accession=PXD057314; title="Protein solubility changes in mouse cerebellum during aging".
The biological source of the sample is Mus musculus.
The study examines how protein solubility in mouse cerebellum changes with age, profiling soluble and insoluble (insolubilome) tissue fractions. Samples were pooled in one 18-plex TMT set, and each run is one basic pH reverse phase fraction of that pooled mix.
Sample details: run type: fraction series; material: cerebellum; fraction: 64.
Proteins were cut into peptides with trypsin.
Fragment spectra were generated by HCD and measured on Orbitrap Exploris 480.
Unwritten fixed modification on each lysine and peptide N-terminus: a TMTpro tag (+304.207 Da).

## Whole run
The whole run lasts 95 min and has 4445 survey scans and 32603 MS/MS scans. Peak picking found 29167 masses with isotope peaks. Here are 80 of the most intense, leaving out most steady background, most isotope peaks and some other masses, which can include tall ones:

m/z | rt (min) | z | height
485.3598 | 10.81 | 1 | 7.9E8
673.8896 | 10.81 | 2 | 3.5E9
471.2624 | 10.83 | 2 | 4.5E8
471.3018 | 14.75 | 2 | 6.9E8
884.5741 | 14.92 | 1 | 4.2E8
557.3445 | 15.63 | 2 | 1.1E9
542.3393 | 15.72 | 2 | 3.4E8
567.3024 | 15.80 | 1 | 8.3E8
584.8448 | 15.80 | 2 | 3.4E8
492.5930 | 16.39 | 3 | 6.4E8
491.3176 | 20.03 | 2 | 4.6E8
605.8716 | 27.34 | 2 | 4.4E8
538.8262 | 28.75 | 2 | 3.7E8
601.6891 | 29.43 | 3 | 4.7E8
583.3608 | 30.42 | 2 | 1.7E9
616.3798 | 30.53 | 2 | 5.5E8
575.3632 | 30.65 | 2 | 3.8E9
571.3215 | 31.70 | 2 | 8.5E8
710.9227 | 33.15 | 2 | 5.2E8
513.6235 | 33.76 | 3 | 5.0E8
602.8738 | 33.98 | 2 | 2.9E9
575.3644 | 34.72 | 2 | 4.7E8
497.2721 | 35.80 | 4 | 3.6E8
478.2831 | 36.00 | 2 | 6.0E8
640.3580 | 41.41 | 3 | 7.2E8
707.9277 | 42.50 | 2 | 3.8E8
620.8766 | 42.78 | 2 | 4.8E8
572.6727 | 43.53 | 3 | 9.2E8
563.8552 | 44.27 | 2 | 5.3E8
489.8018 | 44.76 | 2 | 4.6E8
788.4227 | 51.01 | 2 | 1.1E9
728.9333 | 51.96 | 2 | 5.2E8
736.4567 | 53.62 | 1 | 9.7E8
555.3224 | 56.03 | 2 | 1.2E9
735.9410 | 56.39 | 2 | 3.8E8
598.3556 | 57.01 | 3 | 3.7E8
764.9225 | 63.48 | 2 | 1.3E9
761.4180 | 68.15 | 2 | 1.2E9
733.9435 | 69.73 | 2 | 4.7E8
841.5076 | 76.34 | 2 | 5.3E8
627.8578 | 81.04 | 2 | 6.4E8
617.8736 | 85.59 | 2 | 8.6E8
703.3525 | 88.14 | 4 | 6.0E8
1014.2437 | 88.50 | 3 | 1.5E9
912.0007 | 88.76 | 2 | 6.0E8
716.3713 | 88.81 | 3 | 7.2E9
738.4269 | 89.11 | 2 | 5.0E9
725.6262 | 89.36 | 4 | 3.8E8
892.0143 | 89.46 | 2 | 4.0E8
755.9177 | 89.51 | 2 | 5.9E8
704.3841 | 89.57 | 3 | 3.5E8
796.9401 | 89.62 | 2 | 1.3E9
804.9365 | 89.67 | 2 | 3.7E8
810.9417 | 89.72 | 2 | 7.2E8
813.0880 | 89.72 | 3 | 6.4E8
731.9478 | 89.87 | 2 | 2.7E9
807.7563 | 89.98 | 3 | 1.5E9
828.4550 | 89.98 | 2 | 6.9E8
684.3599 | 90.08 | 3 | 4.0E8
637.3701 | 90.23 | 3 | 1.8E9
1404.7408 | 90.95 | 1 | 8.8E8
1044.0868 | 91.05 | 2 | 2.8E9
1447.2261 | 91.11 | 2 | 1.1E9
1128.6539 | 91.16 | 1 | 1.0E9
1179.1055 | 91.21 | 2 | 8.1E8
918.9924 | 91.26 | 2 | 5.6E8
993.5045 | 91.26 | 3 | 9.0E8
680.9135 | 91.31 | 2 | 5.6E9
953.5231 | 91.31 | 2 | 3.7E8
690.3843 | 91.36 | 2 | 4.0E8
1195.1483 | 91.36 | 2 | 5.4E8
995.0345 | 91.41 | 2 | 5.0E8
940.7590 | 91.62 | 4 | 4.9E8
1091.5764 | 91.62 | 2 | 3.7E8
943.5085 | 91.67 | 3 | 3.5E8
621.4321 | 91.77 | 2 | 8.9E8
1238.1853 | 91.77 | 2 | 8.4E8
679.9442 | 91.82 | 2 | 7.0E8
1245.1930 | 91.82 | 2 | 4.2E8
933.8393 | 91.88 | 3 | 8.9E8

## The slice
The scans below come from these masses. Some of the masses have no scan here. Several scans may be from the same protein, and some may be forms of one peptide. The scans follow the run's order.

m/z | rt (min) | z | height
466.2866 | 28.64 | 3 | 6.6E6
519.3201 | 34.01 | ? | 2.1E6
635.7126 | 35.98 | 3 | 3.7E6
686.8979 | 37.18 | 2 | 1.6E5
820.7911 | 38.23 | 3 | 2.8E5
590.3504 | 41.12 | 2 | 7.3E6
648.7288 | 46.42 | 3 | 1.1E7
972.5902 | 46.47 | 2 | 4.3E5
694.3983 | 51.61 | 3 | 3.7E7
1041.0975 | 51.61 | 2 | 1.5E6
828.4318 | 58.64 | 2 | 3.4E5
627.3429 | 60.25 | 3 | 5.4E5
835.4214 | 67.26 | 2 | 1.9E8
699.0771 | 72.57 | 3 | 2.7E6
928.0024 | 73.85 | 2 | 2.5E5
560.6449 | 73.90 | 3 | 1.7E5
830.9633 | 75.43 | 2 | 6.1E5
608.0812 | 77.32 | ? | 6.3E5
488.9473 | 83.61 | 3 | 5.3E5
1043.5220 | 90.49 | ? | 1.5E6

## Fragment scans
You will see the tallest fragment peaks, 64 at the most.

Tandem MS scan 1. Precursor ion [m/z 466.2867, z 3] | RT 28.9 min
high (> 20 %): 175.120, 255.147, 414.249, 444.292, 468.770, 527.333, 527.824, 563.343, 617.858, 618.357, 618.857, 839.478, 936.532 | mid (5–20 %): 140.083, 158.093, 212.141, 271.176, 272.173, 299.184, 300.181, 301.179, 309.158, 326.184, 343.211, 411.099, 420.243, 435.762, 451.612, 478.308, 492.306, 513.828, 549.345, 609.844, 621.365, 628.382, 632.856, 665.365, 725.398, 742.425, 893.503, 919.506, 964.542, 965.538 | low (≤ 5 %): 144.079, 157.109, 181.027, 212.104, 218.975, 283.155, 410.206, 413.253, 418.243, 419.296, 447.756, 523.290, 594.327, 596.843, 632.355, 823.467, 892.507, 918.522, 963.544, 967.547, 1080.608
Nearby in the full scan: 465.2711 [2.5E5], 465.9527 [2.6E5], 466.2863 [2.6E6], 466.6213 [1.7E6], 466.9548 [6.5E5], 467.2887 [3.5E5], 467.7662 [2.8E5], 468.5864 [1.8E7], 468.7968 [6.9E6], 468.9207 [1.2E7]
Top hit: RPPNTLAAPR [almost certain]
Source protein: SH3 and multiple ankyrin repeat domains protein 2 (Shank2, Q80Z38)
Peak identities: 157.109 -> y1-H2O+; 158.093 -> y1-NH3+; 175.120 -> y1+; 212.104 -> int. PN; 255.147 -> y2-NH3+; 271.176 -> b2-NH3++; 272.173 -> y2+; 309.158 -> int. PPN; 326.184 -> y3-NH3+; 343.211 -> y3+; 410.206 -> int. PPNT; 414.249 -> y4+; 420.243 -> y8++; 435.762 -> b5++; 468.770 -> y9++; 492.306 -> b6++; 523.290 -> int. PPNTL; 527.333 -> y5+; 527.824 -> b7++; 563.343 -> b8++; 594.327 -> int. PPNTLA; 628.382 -> y6+; 725.398 -> y7-NH3+; 742.425 -> y7+; 839.478 -> y8+; 918.522 -> y9-H2O+; 919.506 -> y9-NH3+; 936.532 -> y9+

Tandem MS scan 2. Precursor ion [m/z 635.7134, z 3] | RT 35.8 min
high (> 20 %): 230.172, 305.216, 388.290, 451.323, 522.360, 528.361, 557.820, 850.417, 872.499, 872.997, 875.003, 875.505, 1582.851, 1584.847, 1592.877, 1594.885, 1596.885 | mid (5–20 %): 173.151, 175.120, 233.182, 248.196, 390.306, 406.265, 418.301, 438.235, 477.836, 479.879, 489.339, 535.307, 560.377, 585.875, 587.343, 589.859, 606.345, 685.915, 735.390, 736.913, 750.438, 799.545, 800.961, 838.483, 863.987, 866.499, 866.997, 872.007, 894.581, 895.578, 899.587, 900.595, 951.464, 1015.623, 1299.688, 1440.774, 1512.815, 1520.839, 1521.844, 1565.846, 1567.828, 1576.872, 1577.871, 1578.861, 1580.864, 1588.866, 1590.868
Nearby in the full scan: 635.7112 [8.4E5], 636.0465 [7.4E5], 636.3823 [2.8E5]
Top hit: TEAEDTKAK [almost certain]
Source protein: Neurofilament heavy polypeptide (Nefh, P19246)
Peak identities: 305.216 -> cleaved tag; 406.265 -> b1+; 451.323 -> y1+; 477.836 -> y3++; 522.360 -> y2+; 528.361 -> y4++; 535.307 -> b2+; 585.875 -> y5++; 606.345 -> b3+; 685.915 -> y7++; 735.390 -> b4+; 750.438 -> y8++; 850.417 -> b5+; 951.464 -> b6+

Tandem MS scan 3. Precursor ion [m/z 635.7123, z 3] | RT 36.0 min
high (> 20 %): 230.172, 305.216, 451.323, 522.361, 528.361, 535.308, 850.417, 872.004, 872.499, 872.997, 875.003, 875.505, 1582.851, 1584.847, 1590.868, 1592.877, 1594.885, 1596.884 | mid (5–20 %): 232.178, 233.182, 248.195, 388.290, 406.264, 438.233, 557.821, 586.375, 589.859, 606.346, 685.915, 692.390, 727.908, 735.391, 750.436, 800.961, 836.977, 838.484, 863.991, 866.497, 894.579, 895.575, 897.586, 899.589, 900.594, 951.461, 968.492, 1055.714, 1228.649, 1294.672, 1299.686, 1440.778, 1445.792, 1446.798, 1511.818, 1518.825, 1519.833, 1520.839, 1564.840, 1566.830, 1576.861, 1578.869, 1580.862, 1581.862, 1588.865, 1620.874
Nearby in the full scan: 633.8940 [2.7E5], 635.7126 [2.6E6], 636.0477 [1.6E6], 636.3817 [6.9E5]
The same precursor as scan 2 and at about the same time. Recurring here: that scan's b4+, b5+, b6+, y1+, y2+, y4++, y7++ and y8++.
Top hit: TEAEDTKAK [almost certain]
Source protein: Neurofilament heavy polypeptide (Nefh, P19246)
Peak identities: 305.216 -> cleaved tag; 406.264 -> b1+; 451.323 -> y1+; 522.361 -> y2+; 528.361 -> y4++; 535.308 -> b2+; 606.346 -> b3+; 685.915 -> y7++; 692.390 -> b7++; 727.908 -> b8++; 735.391 -> b4+; 750.436 -> y8++; 850.417 -> b5+; 951.461 -> b6+; 1055.714 -> y4+

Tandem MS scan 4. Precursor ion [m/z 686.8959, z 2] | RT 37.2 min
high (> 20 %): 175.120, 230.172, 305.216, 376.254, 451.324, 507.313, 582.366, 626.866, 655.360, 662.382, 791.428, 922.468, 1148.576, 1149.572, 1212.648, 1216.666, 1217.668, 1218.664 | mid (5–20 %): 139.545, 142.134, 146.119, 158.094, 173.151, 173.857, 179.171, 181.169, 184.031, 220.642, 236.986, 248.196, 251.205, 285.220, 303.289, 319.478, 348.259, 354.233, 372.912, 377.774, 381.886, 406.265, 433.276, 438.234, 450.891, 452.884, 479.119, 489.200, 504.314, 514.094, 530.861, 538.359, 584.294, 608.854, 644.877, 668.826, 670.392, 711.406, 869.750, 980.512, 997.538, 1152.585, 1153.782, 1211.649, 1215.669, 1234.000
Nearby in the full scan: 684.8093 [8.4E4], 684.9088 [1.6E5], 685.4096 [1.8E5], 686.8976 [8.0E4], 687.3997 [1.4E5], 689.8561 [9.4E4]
Top hit: AQSAEMK [highly likely]
Source protein: Nonsense-mediated mRNA decay factor SMG9 (Smg9, Q9DB90)
Peak identities: 305.216 -> cleaved tag; 348.259 -> a1+; 376.254 -> b1+; 451.324 -> y1+; 504.314 -> b2+; 582.366 -> y2+; 662.382 -> b4+; 711.406 -> y3+; 791.428 -> b5+; 922.468 -> b6+; 980.512 -> y6-NH3+; 997.538 -> y6+

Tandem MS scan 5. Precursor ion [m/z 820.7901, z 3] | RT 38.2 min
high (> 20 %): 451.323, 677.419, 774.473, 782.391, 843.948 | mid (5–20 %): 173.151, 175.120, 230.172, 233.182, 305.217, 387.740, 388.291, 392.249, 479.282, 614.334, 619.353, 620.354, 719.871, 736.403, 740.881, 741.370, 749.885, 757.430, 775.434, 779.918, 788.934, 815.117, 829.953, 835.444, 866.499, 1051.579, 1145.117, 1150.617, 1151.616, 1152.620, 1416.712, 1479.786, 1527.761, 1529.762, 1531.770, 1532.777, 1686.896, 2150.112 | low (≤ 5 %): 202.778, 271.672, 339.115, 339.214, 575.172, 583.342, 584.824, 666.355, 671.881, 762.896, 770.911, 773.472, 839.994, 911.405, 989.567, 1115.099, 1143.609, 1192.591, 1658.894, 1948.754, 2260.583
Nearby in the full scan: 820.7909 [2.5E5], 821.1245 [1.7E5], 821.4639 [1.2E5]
Top hit: SSSTDQKESQPPEK [almost certain]
Source protein: Neurofilament heavy polypeptide (Nefh, P19246)
Peak identities: 305.217 -> cleaved tag; 339.214 -> y3++; 387.740 -> y4++; 392.249 -> b1+; 451.323 -> y1+; 479.282 -> b2+; 671.881 -> b7++; 677.419 -> y3+; 736.403 -> b8++; 770.911 -> b9-H2O++; 774.473 -> y4+; 779.918 -> b9++; 782.391 -> b5+; 815.117 -> parent-NH3+++; 839.994 -> y9++; 843.948 -> b10++; 989.567 -> y6+; 1658.894 -> a10+; 1686.896 -> b10+

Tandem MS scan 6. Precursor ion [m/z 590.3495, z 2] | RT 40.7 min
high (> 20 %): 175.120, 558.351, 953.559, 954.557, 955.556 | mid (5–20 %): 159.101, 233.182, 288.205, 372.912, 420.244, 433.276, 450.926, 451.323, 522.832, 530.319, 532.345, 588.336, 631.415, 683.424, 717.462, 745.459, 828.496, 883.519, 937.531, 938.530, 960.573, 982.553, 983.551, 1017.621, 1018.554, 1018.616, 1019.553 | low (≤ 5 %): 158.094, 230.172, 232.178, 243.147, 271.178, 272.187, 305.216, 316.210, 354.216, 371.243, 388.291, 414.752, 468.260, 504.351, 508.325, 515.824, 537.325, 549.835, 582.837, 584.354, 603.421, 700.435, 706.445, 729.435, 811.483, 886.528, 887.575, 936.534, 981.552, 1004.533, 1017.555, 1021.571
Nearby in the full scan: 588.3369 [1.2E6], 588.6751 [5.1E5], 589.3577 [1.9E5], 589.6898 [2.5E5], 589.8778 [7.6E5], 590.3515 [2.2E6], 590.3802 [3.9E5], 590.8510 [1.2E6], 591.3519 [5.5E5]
Top hit: QVVNM(+15.99)IR [highly likely]
Source protein: SH3 and multiple ankyrin repeat domains protein 2 (Shank2, Q80Z38) (or a close relative)
Peak identities: 158.094 -> y1-NH3+; 175.120 -> y1+; 271.178 -> y2-NH3+; 288.205 -> y2+; 305.216 -> cleaved tag; 371.243 -> y3-CH4SO+; 433.276 -> b1+; 504.351 -> a2+; 532.345 -> b2+; 558.351 -> parent-CH4SO++; 584.354 -> y5-CH4SO+; 603.421 -> a3+; 631.415 -> b3+; 683.424 -> y6-CH4SO+; 717.462 -> a4+; 745.459 -> b4+; 828.496 -> b5-CH4SO+

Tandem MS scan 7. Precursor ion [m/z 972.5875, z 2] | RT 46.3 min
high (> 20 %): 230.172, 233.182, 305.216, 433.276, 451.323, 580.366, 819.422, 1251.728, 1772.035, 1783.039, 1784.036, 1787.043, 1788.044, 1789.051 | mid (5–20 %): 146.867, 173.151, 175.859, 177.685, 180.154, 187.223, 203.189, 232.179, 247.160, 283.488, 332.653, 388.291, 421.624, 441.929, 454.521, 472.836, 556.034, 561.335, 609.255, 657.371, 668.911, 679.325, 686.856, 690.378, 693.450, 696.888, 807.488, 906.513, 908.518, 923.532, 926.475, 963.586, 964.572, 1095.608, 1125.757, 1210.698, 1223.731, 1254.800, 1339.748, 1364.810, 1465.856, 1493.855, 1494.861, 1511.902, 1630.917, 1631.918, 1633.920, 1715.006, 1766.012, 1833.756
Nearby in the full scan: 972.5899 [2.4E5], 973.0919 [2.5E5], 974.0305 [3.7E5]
Top hit: QQEEKIEK [almost certain]
Source protein: Tubulin-specific chaperone A (Tbca, P48428)
Peak identities: 305.216 -> cleaved tag; 433.276 -> b1+; 451.323 -> y1+; 561.335 -> b2+; 580.366 -> y2+; 690.378 -> b3+; 693.450 -> y3+; 819.422 -> b4+; 963.586 -> parent-H2O++; 1125.757 -> y4+; 1223.731 -> a5+; 1251.728 -> b5+; 1254.800 -> y5+; 1364.810 -> b6+; 1465.856 -> a7+; 1493.855 -> b7+; 1494.861 -> b7+ isotope; 1511.902 -> y7+

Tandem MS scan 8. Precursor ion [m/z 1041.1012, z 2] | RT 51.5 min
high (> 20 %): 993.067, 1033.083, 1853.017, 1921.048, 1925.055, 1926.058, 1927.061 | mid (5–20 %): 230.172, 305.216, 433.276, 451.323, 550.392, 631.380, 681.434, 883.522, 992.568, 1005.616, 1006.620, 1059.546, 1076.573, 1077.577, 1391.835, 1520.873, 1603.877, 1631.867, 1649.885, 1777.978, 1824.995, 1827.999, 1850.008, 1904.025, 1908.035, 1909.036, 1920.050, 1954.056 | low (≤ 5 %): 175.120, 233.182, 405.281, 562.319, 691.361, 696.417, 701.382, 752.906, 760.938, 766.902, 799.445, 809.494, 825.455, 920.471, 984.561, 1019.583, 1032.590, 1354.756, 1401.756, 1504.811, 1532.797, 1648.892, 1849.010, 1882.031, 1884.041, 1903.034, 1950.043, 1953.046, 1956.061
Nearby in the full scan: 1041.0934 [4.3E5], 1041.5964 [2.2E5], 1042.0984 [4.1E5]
Top hit: QEETQRPVQMVK [highly likely]
Source protein: EH domain-containing protein 3 (Ehd3, Q9QXY6)
Peak identities: 305.216 -> cleaved tag; 405.281 -> a1+; 433.276 -> b1+; 451.323 -> y1+; 550.392 -> y2+; 562.319 -> b2+; 681.434 -> y3+; 691.361 -> b3+; 809.494 -> y4+; 920.471 -> b5+; 1005.616 -> y6+; 1032.590 -> parent-NH3++; 1059.546 -> b6-NH3+; 1076.573 -> b6+

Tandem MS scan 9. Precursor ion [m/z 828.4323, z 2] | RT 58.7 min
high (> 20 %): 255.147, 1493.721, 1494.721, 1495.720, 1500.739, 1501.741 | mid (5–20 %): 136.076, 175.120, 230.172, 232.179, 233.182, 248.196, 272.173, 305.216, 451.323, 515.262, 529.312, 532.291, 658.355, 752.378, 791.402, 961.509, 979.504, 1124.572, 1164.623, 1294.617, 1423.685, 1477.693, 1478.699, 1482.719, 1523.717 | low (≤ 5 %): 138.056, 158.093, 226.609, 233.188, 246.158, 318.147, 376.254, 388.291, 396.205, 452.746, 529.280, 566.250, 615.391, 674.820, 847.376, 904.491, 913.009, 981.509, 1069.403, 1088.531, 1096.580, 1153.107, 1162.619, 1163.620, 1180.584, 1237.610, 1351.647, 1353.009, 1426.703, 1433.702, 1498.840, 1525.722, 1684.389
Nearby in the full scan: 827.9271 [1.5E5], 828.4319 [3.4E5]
Top hit: GGGGGSGGIGYPYPR [almost certain]
Source protein: Heterogeneous nuclear ribonucleoprotein U (Hnrnpu, Q8VEK3)
Peak identities: 136.076 -> imm. Y; 158.093 -> y1-NH3+; 175.120 -> y1+; 255.147 -> y2-NH3+; 272.173 -> y2+; 305.216 -> cleaved tag; 318.147 -> int. GYP; 515.262 -> y4-NH3+; 532.291 -> y4+; 752.378 -> y6+; 791.402 -> b8+; 904.491 -> b9+; 961.509 -> b10+; 979.504 -> y9+; 1096.580 -> a11+; 1124.572 -> b11+; 1180.584 -> y12+; 1237.610 -> y13+; 1294.617 -> y14+

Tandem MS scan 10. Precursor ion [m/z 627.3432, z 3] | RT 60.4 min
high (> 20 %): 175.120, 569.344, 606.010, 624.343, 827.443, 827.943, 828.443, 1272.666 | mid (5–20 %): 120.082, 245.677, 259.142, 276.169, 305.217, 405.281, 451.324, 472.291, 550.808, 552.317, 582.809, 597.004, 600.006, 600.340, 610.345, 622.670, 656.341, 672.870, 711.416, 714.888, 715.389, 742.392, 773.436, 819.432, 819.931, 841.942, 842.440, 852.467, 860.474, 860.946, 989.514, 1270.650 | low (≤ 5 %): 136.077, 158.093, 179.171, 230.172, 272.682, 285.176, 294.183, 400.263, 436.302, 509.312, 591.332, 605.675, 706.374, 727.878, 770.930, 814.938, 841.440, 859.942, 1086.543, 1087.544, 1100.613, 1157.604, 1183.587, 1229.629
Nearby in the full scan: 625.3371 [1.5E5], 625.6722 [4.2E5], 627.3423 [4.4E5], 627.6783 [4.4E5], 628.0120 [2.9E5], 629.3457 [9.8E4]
Top hit: M(+15.99)RPSVESGFPPVTR [almost certain]
Source protein: SH3 and multiple ankyrin repeat domains protein 2 (Shank2, Q80Z38)
Peak identities: 120.082 -> imm. F; 158.093 -> y1-NH3+; 175.120 -> y1+; 259.142 -> y2-NH3+; 276.169 -> y2+; 285.176 -> y5++; 294.183 -> int. PPV; 305.217 -> cleaved tag; 472.291 -> y4+; 552.317 -> y5-NH3+; 569.344 -> y5+; 582.809 -> b8++; 591.332 -> b2-NH3+; 606.010 -> parent-CH4SO+++; 656.341 -> b9++; 706.374 -> y13-NH3++; 714.888 -> y13++; 715.389 -> y13++ isotope; 773.436 -> y7+; 860.474 -> y8+; 989.514 -> y9+; 1100.613 -> b8-CH4SO+; 1157.604 -> y11-H2O+; 1272.666 -> y12+

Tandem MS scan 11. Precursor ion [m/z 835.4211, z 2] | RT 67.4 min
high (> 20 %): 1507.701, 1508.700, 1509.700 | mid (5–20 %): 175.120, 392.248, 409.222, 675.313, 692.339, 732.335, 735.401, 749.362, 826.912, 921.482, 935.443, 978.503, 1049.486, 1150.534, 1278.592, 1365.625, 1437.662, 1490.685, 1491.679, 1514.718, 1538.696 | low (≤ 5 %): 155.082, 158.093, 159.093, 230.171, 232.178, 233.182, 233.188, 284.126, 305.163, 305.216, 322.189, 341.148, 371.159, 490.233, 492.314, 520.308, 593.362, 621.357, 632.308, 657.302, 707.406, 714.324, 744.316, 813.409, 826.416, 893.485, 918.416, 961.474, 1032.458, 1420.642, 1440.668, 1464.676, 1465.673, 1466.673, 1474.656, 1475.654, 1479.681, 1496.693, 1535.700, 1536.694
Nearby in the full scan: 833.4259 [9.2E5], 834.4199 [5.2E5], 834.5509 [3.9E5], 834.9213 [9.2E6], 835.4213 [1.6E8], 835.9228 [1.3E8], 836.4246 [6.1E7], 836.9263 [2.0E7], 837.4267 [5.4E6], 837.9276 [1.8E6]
Top hit: SQTNWGPGESFR [almost certain]
Source protein: Lamin-B2 (Lmnb2, P21619)
Peak identities: 158.093 -> y1-NH3+; 159.093 -> imm. W; 175.120 -> y1+; 284.126 -> int. PGE; 305.163 -> y2-NH3+; 305.216 -> cleaved tag; 322.189 -> y2+; 341.148 -> int. GPGE; 371.159 -> int. PGES; 392.248 -> b1+; 409.222 -> y3+; 492.314 -> a2+; 520.308 -> b2+; 593.362 -> a3+; 621.357 -> b3+; 675.313 -> y6-NH3+; 692.339 -> y6+; 707.406 -> a4+; 732.335 -> y7-NH3+; 735.401 -> b4+; 749.362 -> y7+; 826.416 -> parent-H2O++; 826.912 -> parent-NH3++; 893.485 -> a5+; 918.416 -> y8-NH3+; 921.482 -> b5+; 935.443 -> y8+; 961.474 -> b6-NH3+; 978.503 -> b6+; 1032.458 -> y9-NH3+; 1049.486 -> y9+; 1150.534 -> y10+; 1278.592 -> y11+

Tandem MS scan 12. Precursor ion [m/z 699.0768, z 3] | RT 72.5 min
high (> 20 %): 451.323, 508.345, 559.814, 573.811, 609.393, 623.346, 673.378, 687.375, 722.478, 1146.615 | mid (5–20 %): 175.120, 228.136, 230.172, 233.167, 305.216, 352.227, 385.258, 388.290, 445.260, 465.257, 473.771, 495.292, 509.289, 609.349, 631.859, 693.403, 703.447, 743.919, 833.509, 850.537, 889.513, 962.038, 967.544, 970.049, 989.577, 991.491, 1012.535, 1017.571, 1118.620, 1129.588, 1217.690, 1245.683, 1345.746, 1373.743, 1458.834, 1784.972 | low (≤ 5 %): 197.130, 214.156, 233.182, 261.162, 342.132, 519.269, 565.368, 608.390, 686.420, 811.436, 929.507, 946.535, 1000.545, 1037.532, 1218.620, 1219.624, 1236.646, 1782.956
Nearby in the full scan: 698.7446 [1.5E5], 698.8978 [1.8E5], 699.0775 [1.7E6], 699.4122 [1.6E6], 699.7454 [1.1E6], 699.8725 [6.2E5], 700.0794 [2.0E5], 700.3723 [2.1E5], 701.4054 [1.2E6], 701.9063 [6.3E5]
Top hit: RLEGEGAEVQLTGK [almost certain]
Source protein: Serine dehydratase-like (Sdsl, Q8R238)
Peak identities: 228.136 -> int. VQ; 305.216 -> cleaved tag; 352.227 -> b3++; 445.260 -> b5++; 451.323 -> y1+; 465.257 -> b6-NH3++; 473.771 -> b6++; 508.345 -> y2+; 509.289 -> b7++; 573.811 -> b8++; 609.393 -> y3+; 623.346 -> b9++; 686.420 -> b3-NH3+; 687.375 -> b10++; 693.403 -> parent-NH3+++; 703.447 -> b3+; 722.478 -> y4+; 743.919 -> b11++; 833.509 -> y5-NH3+; 850.537 -> y5+; 889.513 -> b5+; 929.507 -> b6-NH3+; 946.535 -> b6+; 989.577 -> a7+; 1000.545 -> b7-NH3+; 1017.571 -> b7+; 1118.620 -> a8+; 1129.588 -> b8-NH3+; 1146.615 -> b8+; 1217.690 -> a9+; 1245.683 -> b9+; 1345.746 -> a10+; 1373.743 -> b10+

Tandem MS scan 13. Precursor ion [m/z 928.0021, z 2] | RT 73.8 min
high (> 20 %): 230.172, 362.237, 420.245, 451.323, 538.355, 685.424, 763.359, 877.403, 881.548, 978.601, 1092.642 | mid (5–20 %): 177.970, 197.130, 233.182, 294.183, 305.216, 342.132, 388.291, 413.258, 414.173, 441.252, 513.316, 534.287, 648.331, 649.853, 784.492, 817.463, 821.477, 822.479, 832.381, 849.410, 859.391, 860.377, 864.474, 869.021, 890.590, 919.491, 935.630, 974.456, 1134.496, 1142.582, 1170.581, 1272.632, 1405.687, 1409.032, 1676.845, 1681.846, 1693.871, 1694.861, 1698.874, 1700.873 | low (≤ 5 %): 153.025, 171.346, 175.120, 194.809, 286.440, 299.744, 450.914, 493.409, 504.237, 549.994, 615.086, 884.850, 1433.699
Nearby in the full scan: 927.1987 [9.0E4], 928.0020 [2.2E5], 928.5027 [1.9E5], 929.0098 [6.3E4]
Top hit: DNNDNPPVFSK [almost certain]
Source protein: Protocadherin gamma B6 (Pcdhgb6, Q91XX4)
Peak identities: 197.130 -> int. PV; 294.183 -> int. PPV; 305.216 -> cleaved tag; 420.245 -> b1+; 441.252 -> int. PPVF; 451.323 -> y1+; 534.287 -> b2+; 538.355 -> y2+; 648.331 -> b3+; 685.424 -> y3+; 763.359 -> b4+; 784.492 -> y4+; 849.410 -> a5+; 859.391 -> b5-H2O+; 860.377 -> b5-NH3+; 877.403 -> b5+; 881.548 -> y5+; 919.491 -> parent-NH3++; 974.456 -> b6+; 978.601 -> y6+; 1092.642 -> y7+; 1142.582 -> a8+; 1170.581 -> b8+

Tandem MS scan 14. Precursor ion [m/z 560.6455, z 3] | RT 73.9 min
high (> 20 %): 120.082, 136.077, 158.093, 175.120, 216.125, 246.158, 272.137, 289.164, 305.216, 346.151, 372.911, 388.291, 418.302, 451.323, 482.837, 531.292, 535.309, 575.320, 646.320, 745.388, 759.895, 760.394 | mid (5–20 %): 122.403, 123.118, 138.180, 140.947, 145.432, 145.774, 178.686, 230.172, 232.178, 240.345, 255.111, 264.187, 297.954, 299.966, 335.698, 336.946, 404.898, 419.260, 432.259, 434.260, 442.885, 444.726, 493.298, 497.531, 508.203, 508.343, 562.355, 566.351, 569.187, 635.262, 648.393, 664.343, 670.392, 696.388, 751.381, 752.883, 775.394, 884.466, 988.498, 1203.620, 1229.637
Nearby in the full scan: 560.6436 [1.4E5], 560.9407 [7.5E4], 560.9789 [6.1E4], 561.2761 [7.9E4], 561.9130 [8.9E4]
Top hit: ETLMRVDLENR [almost certain]
Source protein: Lamin-B2 (Lmnb2, P21619)
Peak identities: 158.093 -> y1-NH3+; 175.120 -> y1+; 272.137 -> y2-NH3+; 289.164 -> y2+; 305.216 -> cleaved tag; 434.260 -> b1+; 531.292 -> y4+; 535.309 -> b2+; 575.320 -> b7++; 646.320 -> y5+; 648.393 -> b3+; 696.388 -> b9++; 745.388 -> y6+; 884.466 -> y7-NH3+; 1229.637 -> y10-NH3+

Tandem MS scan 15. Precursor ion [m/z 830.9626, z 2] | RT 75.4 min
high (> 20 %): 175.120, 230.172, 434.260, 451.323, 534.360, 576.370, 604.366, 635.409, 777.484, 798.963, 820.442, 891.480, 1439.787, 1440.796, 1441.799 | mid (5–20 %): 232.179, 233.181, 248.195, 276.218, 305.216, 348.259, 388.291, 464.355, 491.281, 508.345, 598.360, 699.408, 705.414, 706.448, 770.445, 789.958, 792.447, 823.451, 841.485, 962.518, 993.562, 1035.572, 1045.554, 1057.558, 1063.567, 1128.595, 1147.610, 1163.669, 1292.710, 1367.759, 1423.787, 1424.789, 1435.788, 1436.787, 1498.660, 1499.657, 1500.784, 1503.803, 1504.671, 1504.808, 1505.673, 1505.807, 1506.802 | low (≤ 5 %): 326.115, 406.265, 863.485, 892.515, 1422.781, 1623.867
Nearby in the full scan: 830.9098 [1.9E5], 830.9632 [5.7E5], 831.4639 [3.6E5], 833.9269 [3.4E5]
Top hit: EGITDAATM(+15.99)K [almost certain]
Source protein: RAC-gamma serine/threonine-protein kinase (Akt3, Q9WUA6)
Peak identities: 305.216 -> cleaved tag; 406.265 -> a1+; 434.260 -> b1+; 451.323 -> y1+; 491.281 -> b2+; 534.360 -> y2-CH4SO+; 576.370 -> a3+; 598.360 -> y2+; 604.366 -> b3+; 635.409 -> y3-CH4SO+; 699.408 -> y3+; 705.414 -> b4+; 706.448 -> y4-CH4SO+; 770.445 -> y4+; 777.484 -> y5-CH4SO+; 792.447 -> a5+; 798.963 -> parent-CH4SO++; 820.442 -> b5+; 841.485 -> y5+; 863.485 -> a6+; 891.480 -> b6+; 892.515 -> y6-CH4SO+; 962.518 -> b7+; 993.562 -> y7-CH4SO+; 1035.572 -> a8+; 1045.554 -> b8-H2O+; 1057.558 -> y7+; 1063.567 -> b8+; 1163.669 -> y9-CH4SO+

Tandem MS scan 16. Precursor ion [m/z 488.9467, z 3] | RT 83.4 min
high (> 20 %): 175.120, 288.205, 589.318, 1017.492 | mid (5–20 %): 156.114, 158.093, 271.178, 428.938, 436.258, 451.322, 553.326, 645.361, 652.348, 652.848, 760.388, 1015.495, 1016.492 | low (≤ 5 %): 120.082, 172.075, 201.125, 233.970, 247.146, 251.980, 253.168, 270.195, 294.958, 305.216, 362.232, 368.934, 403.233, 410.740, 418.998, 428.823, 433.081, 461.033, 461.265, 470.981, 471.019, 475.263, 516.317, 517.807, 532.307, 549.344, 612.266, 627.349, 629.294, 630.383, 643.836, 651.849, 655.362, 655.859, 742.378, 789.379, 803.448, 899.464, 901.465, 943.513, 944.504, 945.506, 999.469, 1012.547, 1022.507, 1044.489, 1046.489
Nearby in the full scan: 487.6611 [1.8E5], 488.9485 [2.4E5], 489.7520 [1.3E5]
Top hit: MLRDELDLR [almost certain]
Source protein: Dynein regulatory complex subunit 4 (Gas8, Q60779)
Peak identities: 158.093 -> y1-NH3+; 175.120 -> y1+; 270.195 -> y2-H2O+; 271.178 -> y2-NH3+; 288.205 -> y2+; 305.216 -> cleaved tag; 403.233 -> y3+; 410.740 -> b4++; 436.258 -> b1+; 475.263 -> b5++; 516.317 -> y4+; 549.344 -> b2+; 589.318 -> b7++; 627.349 -> y5-H2O+; 645.361 -> y5+; 742.378 -> y6-H2O+; 760.388 -> y6+; 803.448 -> b4-NH3+; 899.464 -> y7-NH3+; 1012.547 -> y8-NH3+

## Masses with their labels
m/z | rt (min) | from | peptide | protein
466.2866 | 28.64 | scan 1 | RPPNTLAAPR | Shank2
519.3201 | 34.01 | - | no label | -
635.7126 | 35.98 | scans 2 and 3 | TEAEDTKAK | Nefh
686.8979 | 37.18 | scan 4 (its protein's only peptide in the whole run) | AQSAEMK | Smg9 (rests on one peptide)
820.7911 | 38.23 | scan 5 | SSSTDQKESQPPEK | Nefh
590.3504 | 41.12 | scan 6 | QVVNM(+15.99)IR | Shank2 (or a close relative)
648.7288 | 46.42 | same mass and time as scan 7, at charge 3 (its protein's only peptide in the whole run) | QQEEKIEK | Tbca (rests on one peptide)
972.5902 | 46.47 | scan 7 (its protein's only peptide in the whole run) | QQEEKIEK | Tbca (rests on one peptide)
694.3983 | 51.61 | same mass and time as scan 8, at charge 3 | QEETQRPVQMVK | Ehd3
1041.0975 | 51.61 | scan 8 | QEETQRPVQMVK | Ehd3
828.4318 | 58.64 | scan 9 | GGGGGSGGIGYPYPR | Hnrnpu
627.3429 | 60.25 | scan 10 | M(+15.99)RPSVESGFPPVTR | Shank2
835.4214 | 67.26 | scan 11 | SQTNWGPGESFR | Lmnb2
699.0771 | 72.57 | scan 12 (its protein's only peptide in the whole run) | RLEGEGAEVQLTGK | Sdsl (rests on one peptide)
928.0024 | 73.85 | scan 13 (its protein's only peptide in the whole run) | DNNDNPPVFSK | Pcdhgb6 (rests on one peptide)
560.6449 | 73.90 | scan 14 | ETLMRVDLENR | Lmnb2
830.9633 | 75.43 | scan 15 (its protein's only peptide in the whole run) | EGITDAATM(+15.99)K | Akt3 (rests on one peptide)
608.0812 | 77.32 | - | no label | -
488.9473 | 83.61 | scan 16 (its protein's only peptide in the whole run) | MLRDELDLR | Gas8 (rests on one peptide)
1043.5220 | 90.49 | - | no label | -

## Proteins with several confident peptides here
- Scans 1, 6 and 10: 3 peptides of SH3 and multiple ankyrin repeat domains protein 2 (Shank2, Q80Z38). These scans cover residues 27-36, 321-327 and 878-891 of its 1476 residues. 1 of the peptides could also come from a close relative.
- Scans 2, 3 and 5: 2 peptides of Neurofilament heavy polypeptide (Nefh, P19246). These scans cover residues 990-998 and 1066-1079 of its 1090 residues.
- Scans 11 and 14: 2 peptides of Lamin-B2 (Lmnb2, P21619). These scans cover residues 179-189 and 526-537 of its 596 residues.